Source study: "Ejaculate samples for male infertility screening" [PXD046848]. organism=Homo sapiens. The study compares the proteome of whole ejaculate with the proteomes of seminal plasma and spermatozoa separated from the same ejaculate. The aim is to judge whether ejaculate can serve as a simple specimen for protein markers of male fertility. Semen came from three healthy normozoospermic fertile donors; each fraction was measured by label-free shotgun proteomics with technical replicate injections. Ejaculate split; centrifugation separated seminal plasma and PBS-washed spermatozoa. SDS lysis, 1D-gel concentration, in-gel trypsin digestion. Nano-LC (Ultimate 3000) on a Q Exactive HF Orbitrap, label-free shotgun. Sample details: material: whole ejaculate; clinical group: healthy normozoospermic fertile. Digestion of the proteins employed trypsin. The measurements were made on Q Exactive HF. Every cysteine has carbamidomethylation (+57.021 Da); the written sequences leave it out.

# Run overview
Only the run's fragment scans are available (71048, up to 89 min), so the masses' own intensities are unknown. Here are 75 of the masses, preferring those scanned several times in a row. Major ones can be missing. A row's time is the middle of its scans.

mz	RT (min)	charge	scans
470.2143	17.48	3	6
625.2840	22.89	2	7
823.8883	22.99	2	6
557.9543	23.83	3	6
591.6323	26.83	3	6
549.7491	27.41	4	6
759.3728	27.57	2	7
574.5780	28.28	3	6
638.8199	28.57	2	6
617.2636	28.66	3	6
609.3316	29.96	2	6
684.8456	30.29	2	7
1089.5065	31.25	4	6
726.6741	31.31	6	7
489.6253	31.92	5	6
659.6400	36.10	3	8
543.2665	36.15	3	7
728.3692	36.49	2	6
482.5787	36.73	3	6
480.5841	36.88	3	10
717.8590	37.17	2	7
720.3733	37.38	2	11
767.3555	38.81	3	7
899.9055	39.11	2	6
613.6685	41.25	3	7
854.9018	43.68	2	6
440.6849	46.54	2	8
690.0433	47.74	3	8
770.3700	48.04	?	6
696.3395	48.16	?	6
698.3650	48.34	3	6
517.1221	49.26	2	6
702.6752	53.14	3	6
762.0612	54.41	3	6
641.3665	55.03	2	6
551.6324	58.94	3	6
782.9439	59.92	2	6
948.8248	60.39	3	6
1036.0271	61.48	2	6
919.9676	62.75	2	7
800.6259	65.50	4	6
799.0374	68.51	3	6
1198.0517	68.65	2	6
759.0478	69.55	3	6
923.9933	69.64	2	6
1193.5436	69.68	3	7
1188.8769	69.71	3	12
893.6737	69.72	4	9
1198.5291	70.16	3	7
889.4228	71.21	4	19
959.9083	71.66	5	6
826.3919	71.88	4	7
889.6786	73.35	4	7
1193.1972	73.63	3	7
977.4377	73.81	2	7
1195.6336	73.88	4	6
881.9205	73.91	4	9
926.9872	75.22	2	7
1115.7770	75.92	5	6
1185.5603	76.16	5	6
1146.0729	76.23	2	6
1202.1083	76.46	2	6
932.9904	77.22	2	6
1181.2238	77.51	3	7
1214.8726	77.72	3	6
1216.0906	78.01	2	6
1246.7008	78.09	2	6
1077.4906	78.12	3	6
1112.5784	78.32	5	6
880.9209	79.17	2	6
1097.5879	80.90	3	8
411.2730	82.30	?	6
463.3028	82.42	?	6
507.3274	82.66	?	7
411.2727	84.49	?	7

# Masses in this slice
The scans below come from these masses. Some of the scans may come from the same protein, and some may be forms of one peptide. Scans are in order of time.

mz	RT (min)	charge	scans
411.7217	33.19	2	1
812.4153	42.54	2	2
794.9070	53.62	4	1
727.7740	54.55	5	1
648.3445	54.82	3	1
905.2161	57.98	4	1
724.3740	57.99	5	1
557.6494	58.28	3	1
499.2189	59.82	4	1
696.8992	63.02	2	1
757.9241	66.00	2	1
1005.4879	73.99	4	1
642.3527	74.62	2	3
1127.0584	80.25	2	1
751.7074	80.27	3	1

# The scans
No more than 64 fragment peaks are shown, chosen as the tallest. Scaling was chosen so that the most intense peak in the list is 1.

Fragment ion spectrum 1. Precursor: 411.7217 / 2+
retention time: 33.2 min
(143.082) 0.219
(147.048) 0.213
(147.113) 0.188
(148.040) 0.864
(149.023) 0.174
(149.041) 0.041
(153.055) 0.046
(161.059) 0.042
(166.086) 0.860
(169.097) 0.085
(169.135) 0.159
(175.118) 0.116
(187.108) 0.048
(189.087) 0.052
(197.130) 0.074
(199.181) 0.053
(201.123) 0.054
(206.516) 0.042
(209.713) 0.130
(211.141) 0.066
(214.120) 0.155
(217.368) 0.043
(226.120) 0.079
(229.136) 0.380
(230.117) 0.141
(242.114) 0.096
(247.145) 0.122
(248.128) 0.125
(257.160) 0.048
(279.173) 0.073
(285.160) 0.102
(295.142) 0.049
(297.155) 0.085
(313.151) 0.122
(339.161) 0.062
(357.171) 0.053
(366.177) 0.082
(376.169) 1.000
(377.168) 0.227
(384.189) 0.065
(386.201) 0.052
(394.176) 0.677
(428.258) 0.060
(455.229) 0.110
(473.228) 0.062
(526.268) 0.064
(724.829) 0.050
Suggested sequence: AAAATGTIF, probability 99%
From: Plasma serine protease inhibitor (SERPINA5, P05154)
Ion assignments: y1 166.086; y2 279.173; b2 143.082; b3 214.120; b4 285.160; b5 386.201; b7-H2O 526.268; a4 257.160

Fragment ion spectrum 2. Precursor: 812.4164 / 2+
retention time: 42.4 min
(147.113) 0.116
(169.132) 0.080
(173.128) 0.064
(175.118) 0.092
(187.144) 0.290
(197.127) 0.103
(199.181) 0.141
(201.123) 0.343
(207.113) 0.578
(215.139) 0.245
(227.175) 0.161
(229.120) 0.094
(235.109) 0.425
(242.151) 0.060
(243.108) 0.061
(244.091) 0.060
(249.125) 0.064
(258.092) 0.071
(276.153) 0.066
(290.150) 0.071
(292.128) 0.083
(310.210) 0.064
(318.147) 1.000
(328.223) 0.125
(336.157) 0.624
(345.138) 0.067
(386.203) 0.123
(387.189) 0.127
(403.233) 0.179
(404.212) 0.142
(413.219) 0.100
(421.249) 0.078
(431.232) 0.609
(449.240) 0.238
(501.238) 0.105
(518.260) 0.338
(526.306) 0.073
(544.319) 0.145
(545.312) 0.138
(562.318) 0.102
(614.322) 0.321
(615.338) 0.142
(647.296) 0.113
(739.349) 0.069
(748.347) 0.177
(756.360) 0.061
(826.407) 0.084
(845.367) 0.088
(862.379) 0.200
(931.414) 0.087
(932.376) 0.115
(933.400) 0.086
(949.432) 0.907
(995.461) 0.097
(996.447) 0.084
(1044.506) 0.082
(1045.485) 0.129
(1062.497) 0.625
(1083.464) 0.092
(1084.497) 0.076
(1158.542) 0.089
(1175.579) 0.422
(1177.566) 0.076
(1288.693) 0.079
Suggested sequence: SFTILLSNTENQEK, probability 99%
From: Desmocollin-2 (DSC2, Q02487)
Ion assignments: y1 147.113; y2 276.153; y3 404.212; y4 518.260; y5 647.296; y6 748.347; y7 862.379; y8 949.432; y9 1062.497; y10 1175.579; y11 1288.693; b2 235.109; b3 336.157; b4 449.240; b5 562.318; y3-H2O 386.203; y3-NH3 387.189; y4-NH3 501.238; y7-NH3 845.367; y8-H2O 931.414; y9-H2O 1044.506; y9-NH3 1045.485; y10-NH3 1158.542; b3-H2O 318.147; b4-H2O 431.232; b5-H2O 544.319; a2 207.113; internal LS-CO 173.128; internal TI-CO 187.144; internal TI-H2O 197.127; internal IL-CO 199.181; internal LS 201.123; internal TI 215.139; internal IL 227.175; internal NQ 243.108; internal EN 244.091; internal FT 249.125; internal TIL-H2O 310.210; internal TIL 328.223; internal NTE 345.138

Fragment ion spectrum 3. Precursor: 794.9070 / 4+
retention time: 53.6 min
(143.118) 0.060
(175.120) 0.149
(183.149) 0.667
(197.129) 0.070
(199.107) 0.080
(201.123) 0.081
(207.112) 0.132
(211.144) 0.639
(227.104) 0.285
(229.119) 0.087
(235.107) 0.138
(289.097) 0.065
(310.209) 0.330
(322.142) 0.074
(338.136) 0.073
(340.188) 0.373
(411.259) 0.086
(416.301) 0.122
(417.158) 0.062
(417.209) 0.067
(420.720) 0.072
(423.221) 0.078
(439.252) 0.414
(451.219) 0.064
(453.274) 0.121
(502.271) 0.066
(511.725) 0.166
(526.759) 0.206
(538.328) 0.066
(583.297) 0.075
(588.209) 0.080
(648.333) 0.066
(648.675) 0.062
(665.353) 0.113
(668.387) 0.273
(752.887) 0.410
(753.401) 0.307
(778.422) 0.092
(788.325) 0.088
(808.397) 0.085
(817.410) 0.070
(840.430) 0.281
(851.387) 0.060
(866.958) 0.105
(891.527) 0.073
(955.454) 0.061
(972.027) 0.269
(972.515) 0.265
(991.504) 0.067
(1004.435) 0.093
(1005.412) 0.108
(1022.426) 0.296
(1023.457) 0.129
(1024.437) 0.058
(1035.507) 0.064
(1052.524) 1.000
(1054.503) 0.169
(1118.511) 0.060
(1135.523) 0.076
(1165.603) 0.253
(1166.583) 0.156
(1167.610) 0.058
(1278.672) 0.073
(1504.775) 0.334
Suggested sequence: YASICQQNGIVPIVEPEILPDGDHDLKR, probability 99%
From: Fructose-bisphosphate aldolase A (ALDOA, P04075) (or a close relative)
Ion assignments: y1 175.120; y3 416.301; y5 668.387; y7 840.430; y7++ 420.720; y8 955.454; y9 1052.524; y9++ 526.759; y10 1165.603; y10++ 583.297; y11 1278.672; y13 1504.775; y13++ 752.887; y13+++ 502.271; y14++ 817.410; y15++ 866.958; y17++ 972.027; b2 235.107; b3 322.142; b7 851.387; b9 1022.426; b10 1135.523; y14-H2O++ 808.397; b4-H2O 417.209; b9-H2O 1004.435; b9-NH3 1005.412; b10-NH3 1118.511; a2 207.112; internal PI-CO 183.149; internal VP 197.129; internal EP-CO 199.107; internal SI 201.123; internal PI 211.144; internal EP 227.104; internal VE 229.119; internal CQ 289.097; internal PEI 340.188; internal CQQ 417.158; internal PEIL 453.274; internal PIVEPE 665.353

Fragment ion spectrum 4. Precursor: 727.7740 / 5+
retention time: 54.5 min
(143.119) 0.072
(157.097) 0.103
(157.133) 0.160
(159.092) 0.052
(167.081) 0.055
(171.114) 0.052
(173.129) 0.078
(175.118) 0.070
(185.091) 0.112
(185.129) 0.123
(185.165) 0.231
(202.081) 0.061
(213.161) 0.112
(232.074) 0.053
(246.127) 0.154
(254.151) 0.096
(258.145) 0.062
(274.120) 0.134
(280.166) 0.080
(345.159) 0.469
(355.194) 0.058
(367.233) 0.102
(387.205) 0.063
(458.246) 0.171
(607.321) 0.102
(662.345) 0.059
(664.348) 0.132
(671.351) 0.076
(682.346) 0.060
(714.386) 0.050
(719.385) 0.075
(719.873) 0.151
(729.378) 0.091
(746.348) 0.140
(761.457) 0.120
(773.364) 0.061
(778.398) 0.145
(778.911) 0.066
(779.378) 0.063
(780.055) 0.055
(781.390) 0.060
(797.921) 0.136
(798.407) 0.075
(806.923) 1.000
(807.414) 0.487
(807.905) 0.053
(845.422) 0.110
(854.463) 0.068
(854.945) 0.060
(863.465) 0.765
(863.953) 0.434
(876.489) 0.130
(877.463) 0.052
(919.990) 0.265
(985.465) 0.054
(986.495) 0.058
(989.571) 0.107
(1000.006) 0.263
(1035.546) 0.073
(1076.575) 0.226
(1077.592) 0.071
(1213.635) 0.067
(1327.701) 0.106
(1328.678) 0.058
Suggested sequence: VLPSLGISNVFTSHADLSGISNHSNIQVSEM[+15.9949]VHK as its M+1 isotope, probability 50% / something else, probability 50%
From: Plasma serine protease inhibitor (SERPINA5, P05154), if the peptide is right
Ion assignments: y6 746.348; y7 845.422; y27+++ 985.465; b2 213.161; b18++ 919.990; b30+++ 1035.546; a2 185.165

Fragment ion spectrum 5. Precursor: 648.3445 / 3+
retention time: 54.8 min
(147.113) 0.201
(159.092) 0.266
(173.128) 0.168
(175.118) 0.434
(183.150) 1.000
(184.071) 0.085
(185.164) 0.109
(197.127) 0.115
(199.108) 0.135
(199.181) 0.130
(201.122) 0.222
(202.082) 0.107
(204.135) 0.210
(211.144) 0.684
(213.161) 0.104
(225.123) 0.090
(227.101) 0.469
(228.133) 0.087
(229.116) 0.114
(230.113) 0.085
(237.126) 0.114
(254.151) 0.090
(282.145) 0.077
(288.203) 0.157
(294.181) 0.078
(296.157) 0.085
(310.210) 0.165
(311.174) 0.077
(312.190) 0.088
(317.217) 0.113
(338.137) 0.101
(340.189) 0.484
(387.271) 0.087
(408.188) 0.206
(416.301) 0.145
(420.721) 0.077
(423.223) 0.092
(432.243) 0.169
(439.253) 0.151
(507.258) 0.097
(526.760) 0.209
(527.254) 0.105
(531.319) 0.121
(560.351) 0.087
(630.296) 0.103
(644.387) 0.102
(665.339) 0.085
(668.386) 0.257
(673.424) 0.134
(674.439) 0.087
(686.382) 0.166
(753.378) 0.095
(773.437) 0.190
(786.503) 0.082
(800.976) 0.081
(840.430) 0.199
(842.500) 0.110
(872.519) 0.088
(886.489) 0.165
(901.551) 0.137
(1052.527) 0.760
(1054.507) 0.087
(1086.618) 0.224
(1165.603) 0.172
Relative to scan 3, the neutral mass is about 1233.59 Da lighter. The peaks in common include that scan's y1, y3, y5, y7, y7++, y9, y9++ and y10.
Suggested sequence: PIVEPEILPDGDHDLKR, probability 99%
From: Fructose-bisphosphate aldolase A (ALDOA, P04075) (or a close relative)
Ion assignments: y1 175.118; y3 416.301; y4 531.319; y5 668.386; y7 840.430; y7++ 420.721; y9 1052.527; y9++ 526.760; y10 1165.603; b2 211.144; b3 310.210; b4 439.253; b6 665.339; a2 183.150; internal PEI 340.189

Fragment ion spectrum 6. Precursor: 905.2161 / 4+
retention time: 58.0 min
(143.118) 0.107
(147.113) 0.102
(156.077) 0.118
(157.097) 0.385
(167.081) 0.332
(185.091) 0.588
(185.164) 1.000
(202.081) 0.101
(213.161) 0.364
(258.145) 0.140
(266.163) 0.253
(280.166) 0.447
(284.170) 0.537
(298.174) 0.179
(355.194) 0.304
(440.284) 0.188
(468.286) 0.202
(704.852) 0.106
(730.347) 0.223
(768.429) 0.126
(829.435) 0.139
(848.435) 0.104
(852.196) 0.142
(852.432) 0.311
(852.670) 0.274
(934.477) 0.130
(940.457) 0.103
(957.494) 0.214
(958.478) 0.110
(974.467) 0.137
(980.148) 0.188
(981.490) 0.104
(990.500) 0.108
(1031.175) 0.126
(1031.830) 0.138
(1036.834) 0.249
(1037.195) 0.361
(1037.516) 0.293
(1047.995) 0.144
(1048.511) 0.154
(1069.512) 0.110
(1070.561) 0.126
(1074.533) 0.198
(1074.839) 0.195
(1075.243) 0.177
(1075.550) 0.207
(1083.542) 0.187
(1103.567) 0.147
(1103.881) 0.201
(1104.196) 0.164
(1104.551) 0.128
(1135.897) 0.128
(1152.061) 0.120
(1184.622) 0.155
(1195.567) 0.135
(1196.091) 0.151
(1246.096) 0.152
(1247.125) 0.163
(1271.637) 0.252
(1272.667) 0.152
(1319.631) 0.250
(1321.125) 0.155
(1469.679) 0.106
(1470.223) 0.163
Suggested sequence: VLPSLGISNVFTSHADLSGISNHSNIQVSEMVHK, probability 99%
From: Plasma serine protease inhibitor (SERPINA5, P05154)
Ion assignments: y1 147.113; y2 284.170; y6 730.347; y7 829.435; y8 957.494; y9 1070.561; y10 1184.622; y11 1271.637; y12++ 704.852; y18++ 990.500; y19++ 1047.995; y20++ 1083.542; y21++ 1152.061; y22++ 1195.567; y23++ 1246.096; y24++ 1319.631; y27+++ 980.148; y29+++ 1036.834; y30+++ 1074.533; y31+++ 1103.567; y32+++ 1135.897; b2 213.161; y8-NH3 940.457; y18-H2O++ 981.490; a2 185.164; internal PS-CO 157.097; internal PS-H2O 167.081; internal PS 185.091; internal SN 202.081; internal SLG 258.145; internal LPS-H2O 280.166; internal LPS 298.174; internal PSLG 355.194

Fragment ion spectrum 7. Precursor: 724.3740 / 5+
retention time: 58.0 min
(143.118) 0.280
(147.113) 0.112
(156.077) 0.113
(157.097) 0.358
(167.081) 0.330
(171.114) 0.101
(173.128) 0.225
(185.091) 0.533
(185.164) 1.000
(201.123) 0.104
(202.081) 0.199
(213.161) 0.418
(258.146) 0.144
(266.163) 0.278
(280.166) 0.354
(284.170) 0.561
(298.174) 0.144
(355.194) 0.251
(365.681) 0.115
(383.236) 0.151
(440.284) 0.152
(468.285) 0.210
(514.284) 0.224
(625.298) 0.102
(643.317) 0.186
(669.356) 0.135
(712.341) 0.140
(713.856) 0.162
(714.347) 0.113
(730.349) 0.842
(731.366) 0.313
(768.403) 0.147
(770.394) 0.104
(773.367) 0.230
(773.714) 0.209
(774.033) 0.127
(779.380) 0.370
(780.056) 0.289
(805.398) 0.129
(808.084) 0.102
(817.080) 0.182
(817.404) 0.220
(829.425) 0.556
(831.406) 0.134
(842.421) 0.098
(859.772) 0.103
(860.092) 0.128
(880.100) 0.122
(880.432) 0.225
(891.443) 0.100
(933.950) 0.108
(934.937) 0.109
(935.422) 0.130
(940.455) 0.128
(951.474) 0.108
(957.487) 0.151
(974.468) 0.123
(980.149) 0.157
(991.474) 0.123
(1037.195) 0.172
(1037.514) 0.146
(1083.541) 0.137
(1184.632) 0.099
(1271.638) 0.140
The same neutral mass as scan 6, in a different charge state and at about the same time. Shared peaks include scan 6's y2, y6, y7, y8, y10, y11, y20++ and y27+++.
Suggested sequence: VLPSLGISNVFTSHADLSGISNHSNIQVSEMVHK, probability 90%
From: Plasma serine protease inhibitor (SERPINA5, P05154)
Ion assignments: y1 147.113; y2 284.170; y3 383.236; y4 514.284; y5 643.317; y6 730.349; y6++ 365.681; y7 829.425; y8 957.487; y10 1184.632; y11 1271.638; y14++ 805.398; y17++ 933.950; y20++ 1083.541; y24+++ 880.100; y27+++ 980.149; b2 213.161; y2-H2O 266.163; y6-H2O 712.341; y8-NH3 940.455; a2 185.164; internal SLG 258.146; internal LPS-H2O 280.166; internal LPS 298.174; internal PSLGI 468.285; y24+++ isotope 880.432

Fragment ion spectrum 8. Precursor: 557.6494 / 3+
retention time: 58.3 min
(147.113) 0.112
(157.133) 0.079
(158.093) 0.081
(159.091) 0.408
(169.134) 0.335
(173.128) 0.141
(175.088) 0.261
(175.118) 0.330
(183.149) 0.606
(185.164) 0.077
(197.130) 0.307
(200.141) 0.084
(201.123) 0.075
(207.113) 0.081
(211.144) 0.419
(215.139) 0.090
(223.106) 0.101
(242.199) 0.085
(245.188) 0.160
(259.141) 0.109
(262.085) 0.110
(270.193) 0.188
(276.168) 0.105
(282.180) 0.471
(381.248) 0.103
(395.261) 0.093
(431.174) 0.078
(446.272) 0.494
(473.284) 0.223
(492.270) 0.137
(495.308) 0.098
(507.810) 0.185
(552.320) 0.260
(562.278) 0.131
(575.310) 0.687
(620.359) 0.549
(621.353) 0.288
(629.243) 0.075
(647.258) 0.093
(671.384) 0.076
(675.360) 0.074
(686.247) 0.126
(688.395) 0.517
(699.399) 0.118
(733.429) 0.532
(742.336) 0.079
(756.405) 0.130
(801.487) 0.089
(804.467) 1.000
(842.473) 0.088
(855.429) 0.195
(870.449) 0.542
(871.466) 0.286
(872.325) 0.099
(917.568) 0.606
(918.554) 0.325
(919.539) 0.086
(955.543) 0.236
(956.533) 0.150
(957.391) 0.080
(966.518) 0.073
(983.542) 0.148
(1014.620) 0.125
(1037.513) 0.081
Suggested sequence: RIPQGFGNLLEGLTR, probability 99%
From: Sperm surface protein Sp17 (SPA17, Q15506)
Ion assignments: y1 175.118; y2 276.168; y4 446.272; y5 575.310; y6 688.395; y7 801.487; b2 270.193; b4 495.308; b5 552.320; b6 699.399; b7 756.405; b8 870.449; b9 983.542; b9++ 492.270; y1-NH3 158.093; y2-NH3 259.141; y6-NH3 671.384; b9-NH3 966.518; a2 242.199; a9 955.543

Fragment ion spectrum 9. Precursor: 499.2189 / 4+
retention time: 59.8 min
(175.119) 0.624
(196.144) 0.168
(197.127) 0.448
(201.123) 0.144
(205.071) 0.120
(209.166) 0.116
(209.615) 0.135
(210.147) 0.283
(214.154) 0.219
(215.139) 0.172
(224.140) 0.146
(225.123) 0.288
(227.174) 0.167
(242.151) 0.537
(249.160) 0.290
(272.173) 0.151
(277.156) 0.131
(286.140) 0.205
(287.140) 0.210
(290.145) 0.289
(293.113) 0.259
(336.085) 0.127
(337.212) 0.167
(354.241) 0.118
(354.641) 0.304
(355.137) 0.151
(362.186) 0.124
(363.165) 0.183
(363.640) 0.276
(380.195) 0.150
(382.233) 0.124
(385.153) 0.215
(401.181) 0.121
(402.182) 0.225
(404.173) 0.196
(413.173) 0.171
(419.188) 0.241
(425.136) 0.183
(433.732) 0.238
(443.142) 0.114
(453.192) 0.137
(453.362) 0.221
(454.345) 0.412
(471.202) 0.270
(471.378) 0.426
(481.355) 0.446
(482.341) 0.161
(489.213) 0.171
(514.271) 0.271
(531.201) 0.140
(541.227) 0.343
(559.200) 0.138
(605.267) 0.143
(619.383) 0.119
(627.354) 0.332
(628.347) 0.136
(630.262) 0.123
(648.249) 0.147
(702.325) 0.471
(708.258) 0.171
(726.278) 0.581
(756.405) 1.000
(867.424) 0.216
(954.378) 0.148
Suggested sequence: QLCSFQIYEVPWEDR, carrying an aluminium ion in place of three protons (+23.958 Da) at an undetermined site, probability 90%
From: Cystatin-SA (CST2, P09228)
Ion assignments: y1 175.119; y2 290.145; y3 443.142; y5 726.278; y5++ 363.640; y6++ 413.173; y7 954.378; b2 242.151; b3 402.182; b4 489.213; y3-H2O 425.136; y5-H2O 708.258; y5-H2O++ 354.641; y6-H2O++ 404.173; b2-H2O 224.140; b2-NH3 225.123; b3-NH3 385.153; b4-H2O 471.202; a2 214.154; internal SFQ 363.165

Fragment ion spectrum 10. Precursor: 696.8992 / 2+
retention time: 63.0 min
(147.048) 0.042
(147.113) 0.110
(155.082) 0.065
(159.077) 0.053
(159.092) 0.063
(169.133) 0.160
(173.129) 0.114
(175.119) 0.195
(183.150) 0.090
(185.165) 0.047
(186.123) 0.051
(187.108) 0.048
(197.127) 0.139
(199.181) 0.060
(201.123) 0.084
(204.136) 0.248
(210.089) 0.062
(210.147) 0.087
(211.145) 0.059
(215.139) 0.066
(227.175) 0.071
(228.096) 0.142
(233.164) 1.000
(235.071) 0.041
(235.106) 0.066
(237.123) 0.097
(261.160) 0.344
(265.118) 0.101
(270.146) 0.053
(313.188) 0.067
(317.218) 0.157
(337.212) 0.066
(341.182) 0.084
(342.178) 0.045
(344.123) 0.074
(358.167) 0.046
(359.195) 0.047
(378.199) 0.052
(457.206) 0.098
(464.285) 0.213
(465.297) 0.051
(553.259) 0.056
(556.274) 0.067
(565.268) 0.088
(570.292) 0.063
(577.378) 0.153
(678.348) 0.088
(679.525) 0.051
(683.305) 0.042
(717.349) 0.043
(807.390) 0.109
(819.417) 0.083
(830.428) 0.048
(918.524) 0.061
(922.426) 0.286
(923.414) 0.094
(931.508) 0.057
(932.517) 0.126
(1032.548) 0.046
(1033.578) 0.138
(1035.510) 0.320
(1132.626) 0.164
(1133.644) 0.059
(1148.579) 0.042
Suggested sequence: FIVDNNILFLGK, probability 99%
From: Plasma serine protease inhibitor (SERPINA5, P05154)
Ion assignments: y1 147.113; y2 204.136; y3 317.218; y4 464.285; y5 577.378; y8 918.524; y9 1033.578; y10 1132.626; b2 261.160; y2-H2O 186.123; y2-NH3 187.108; y6-NH3++ 337.212; a2 233.164; internal NNI 342.178; internal DNN 344.123; internal DNNI 457.206

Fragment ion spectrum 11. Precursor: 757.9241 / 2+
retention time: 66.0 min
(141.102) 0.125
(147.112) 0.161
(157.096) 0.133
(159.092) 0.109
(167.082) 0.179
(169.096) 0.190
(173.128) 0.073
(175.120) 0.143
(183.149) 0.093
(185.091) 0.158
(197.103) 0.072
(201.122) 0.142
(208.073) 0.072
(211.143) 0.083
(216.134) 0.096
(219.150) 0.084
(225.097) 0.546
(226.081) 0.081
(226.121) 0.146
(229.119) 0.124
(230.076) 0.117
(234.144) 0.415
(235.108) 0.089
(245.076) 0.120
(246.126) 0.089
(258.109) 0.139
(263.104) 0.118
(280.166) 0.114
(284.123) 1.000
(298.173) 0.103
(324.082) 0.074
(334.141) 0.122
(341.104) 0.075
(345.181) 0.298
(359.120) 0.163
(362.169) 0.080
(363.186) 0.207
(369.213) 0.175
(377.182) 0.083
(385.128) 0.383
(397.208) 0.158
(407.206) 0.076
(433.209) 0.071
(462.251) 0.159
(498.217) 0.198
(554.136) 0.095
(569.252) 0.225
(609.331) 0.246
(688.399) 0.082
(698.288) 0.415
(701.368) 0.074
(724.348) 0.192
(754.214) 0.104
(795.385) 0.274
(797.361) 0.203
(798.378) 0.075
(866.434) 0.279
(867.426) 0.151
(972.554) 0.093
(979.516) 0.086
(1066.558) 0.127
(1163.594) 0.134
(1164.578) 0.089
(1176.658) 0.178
Suggested sequence: IPQGFGNLLEGLTR, probability 90%
From: Sperm surface protein Sp17 (SPA17, Q15506)
Ion assignments: y1 175.120; y6 688.399; y9 972.554; y11 1176.658; y13++ 701.368; b2 211.143; a2 183.149

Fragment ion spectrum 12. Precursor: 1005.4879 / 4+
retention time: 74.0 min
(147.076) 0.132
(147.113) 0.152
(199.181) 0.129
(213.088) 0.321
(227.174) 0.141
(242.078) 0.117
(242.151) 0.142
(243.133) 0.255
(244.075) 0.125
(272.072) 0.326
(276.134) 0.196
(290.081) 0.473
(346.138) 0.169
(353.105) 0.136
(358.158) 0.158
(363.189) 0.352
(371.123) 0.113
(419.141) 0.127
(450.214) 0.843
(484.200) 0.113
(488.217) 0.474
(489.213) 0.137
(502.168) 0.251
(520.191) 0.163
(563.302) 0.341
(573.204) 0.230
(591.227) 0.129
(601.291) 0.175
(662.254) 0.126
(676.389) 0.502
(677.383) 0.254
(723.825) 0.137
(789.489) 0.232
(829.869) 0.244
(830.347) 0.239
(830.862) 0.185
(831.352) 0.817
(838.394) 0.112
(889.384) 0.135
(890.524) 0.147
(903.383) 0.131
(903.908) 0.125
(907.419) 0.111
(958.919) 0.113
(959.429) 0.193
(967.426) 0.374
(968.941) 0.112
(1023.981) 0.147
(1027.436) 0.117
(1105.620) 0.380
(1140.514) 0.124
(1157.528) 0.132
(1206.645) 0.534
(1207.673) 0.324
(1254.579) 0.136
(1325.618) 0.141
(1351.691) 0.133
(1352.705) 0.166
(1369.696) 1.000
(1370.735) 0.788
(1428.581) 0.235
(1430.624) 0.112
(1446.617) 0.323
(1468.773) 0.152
Suggested sequence: ECFTAANLIHSSDPDFQILEDGSVYTTNTILLSSEK as its M+3 isotope, probability 90%
From: Desmocollin-2 (DSC2, Q02487)
Ion assignments: y1 147.113; y3 363.189; y4 450.214; y5 563.302; y6 676.389; y8 890.524; y10 1105.620; y11 1206.645; y12 1369.696; y13 1468.773; b2 290.081; b10 1157.528; b13 1446.617; b13++ 723.825; b15++ 829.869; b16++ 903.383; b17++ 967.426; b18++ 1023.981; y12-H2O 1351.691; y12-NH3 1352.705; b2-H2O 272.072; b3-H2O 419.141; b4-H2O 520.191; b5-H2O 591.227; b6-H2O 662.254; b8-H2O 889.384; b10-NH3 1140.514; b17-NH3++ 958.919; internal LI-CO 199.181; internal DP 213.088; internal LI 227.174; internal QI 242.151; internal LE 243.133; internal FQ 276.134; internal LED 358.158; internal PDFQ 488.217; b17-NH3++ isotope 959.429

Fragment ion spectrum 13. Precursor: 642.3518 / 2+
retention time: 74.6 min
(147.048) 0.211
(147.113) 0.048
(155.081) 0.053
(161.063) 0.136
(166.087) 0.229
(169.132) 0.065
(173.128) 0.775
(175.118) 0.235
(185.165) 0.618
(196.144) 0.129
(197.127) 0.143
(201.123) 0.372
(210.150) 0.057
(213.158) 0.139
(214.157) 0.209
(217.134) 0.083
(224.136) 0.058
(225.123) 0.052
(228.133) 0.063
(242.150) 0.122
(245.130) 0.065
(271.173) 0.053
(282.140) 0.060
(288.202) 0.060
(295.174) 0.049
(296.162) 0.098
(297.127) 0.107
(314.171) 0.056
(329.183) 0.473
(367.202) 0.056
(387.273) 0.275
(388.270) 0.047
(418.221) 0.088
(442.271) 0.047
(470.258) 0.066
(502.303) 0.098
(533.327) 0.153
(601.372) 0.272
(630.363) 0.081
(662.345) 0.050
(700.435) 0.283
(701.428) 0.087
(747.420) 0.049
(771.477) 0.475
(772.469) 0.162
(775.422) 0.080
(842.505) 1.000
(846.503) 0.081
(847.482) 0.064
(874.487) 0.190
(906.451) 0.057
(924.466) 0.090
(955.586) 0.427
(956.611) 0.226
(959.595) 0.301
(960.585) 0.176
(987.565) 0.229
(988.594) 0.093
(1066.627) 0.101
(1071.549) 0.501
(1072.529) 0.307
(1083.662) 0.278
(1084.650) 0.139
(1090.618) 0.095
Suggested sequence: LVFNRPFLMF, probability 99%
From: Plasma serine protease inhibitor (SERPINA5, P05154)
Ion assignments: y1 166.087; y2 297.127; y7 924.466; y8 1071.549; b2 213.158; b5 630.363; b7 874.487; b8 987.565; a2 185.165

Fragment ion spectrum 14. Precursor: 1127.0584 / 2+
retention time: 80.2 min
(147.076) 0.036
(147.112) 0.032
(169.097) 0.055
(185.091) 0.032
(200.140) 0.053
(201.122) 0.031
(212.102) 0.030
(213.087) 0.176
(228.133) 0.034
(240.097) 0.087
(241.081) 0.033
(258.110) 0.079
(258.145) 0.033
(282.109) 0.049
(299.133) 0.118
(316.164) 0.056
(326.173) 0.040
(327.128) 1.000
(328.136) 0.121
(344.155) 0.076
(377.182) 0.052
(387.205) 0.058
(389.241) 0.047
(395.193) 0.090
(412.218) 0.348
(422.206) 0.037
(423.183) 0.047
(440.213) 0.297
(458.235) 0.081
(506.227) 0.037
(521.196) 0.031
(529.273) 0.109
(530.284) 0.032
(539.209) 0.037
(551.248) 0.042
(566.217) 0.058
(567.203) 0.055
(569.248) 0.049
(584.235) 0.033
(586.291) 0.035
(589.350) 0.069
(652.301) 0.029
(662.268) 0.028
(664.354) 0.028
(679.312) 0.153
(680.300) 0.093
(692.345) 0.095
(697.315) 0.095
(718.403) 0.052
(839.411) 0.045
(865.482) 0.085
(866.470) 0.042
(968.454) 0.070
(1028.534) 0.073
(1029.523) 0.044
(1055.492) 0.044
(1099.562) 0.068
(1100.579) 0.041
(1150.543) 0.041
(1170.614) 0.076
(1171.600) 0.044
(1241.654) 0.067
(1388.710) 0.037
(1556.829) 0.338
Suggested sequence: EQPDNIPAFAAAYFESLLEK, probability 99%
From: Sperm surface protein Sp17 (SPA17, Q15506)
Ion assignments: y1 147.112; y3 389.241; y5 589.350; y6 718.403; y7 865.482; y8 1028.534; y9 1099.562; y10 1170.614; y11 1241.654; y12 1388.710; y14 1556.829; b2 258.110; b5 584.235; b6 697.315; y2-H2O 258.145; b2-H2O 240.097; b2-NH3 241.081; b5-H2O 566.217; b5-NH3 567.203; b6-H2O 679.312; b6-NH3 680.300; internal PAF 316.164; internal AAAY 377.182; internal PAFA 387.205; internal PDNI 440.213

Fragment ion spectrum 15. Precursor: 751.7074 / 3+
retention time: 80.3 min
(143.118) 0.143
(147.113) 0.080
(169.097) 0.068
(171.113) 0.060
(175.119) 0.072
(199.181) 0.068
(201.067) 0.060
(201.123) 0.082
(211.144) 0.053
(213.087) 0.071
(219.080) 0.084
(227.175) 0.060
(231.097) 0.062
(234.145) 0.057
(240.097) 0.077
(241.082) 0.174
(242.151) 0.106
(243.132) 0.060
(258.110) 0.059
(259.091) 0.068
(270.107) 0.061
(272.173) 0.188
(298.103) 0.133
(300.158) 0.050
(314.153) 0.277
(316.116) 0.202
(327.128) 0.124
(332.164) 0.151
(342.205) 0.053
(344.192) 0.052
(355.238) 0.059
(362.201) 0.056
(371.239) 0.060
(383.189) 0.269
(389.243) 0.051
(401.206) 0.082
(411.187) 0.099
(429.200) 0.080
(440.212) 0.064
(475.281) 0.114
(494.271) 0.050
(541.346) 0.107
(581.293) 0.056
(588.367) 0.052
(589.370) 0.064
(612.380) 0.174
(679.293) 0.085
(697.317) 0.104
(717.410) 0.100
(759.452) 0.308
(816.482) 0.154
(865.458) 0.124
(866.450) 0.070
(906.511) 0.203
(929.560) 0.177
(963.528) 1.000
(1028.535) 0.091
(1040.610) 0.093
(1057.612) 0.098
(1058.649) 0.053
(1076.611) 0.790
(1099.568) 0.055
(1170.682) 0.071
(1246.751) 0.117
The same neutral mass as scan 14, at another charge and at about the same time. Shared peaks include scan 14's b2, b6, y1, y3, y8 and y9.
Suggested sequence: EQPDNIPAFAAAYFESLLEK, probability 90%
From: Sperm surface protein Sp17 (SPA17, Q15506)
Ion assignments: y1 147.113; y3 389.243; y7 865.458; y8 1028.535; y9 1099.568; b2 258.110; b6 697.317; b2-H2O 240.097; b2-NH3 241.082

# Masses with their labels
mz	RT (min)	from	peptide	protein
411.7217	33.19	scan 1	AAAATGTIF	SERPINA5
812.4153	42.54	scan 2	SFTILLSNTENQEK	DSC2
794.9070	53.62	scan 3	YASICQQNGIVPIVEPEILPDGDHDLKR	ALDOA (or a close relative)
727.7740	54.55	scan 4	VLPSLGISNVFTSHADLSGISNHSNIQVSEM[+15.9949]VHK as its M+1 isotope (uncertain)	SERPINA5, if the peptide is right
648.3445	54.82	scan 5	PIVEPEILPDGDHDLKR	ALDOA (or a close relative)
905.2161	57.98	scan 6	VLPSLGISNVFTSHADLSGISNHSNIQVSEMVHK	SERPINA5
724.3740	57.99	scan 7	VLPSLGISNVFTSHADLSGISNHSNIQVSEMVHK	SERPINA5
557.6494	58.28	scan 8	RIPQGFGNLLEGLTR	SPA17
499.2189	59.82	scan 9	QLCSFQIYEVPWEDR, carrying an aluminium ion in place of three protons (+23.958 Da) at an undetermined site	CST2
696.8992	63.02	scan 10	FIVDNNILFLGK	SERPINA5
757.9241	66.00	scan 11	IPQGFGNLLEGLTR	SPA17
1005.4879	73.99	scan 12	ECFTAANLIHSSDPDFQILEDGSVYTTNTILLSSEK as its M+3 isotope	DSC2
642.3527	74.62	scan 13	LVFNRPFLMF	SERPINA5
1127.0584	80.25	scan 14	EQPDNIPAFAAAYFESLLEK	SPA17
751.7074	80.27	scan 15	EQPDNIPAFAAAYFESLLEK	SPA17

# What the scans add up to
- Scans 1, 6, 7, 10 and 13: 4 peptides of Plasma serine protease inhibitor (SERPINA5, P05154). These scans cover residues 317-350, 362-370 and 382-402 of its 406 residues. Scan 4 may belong here too.
- Scans 2 and 12: 2 peptides of Desmocollin-2 (DSC2, Q02487). These scans cover residues 56-91 and 93-106 of its 901 residues.
- Scans 3 and 5: 2 peptides of Fructose-bisphosphate aldolase A (ALDOA, P04075). These scans cover residues 174-201 of its 364 residues. Each could also come from a close relative.
- Scans 8, 11, 14 and 15: 3 peptides of Sperm surface protein Sp17 (SPA17, Q15506). These scans cover residues 11-25 and 30-49 of its 151 residues.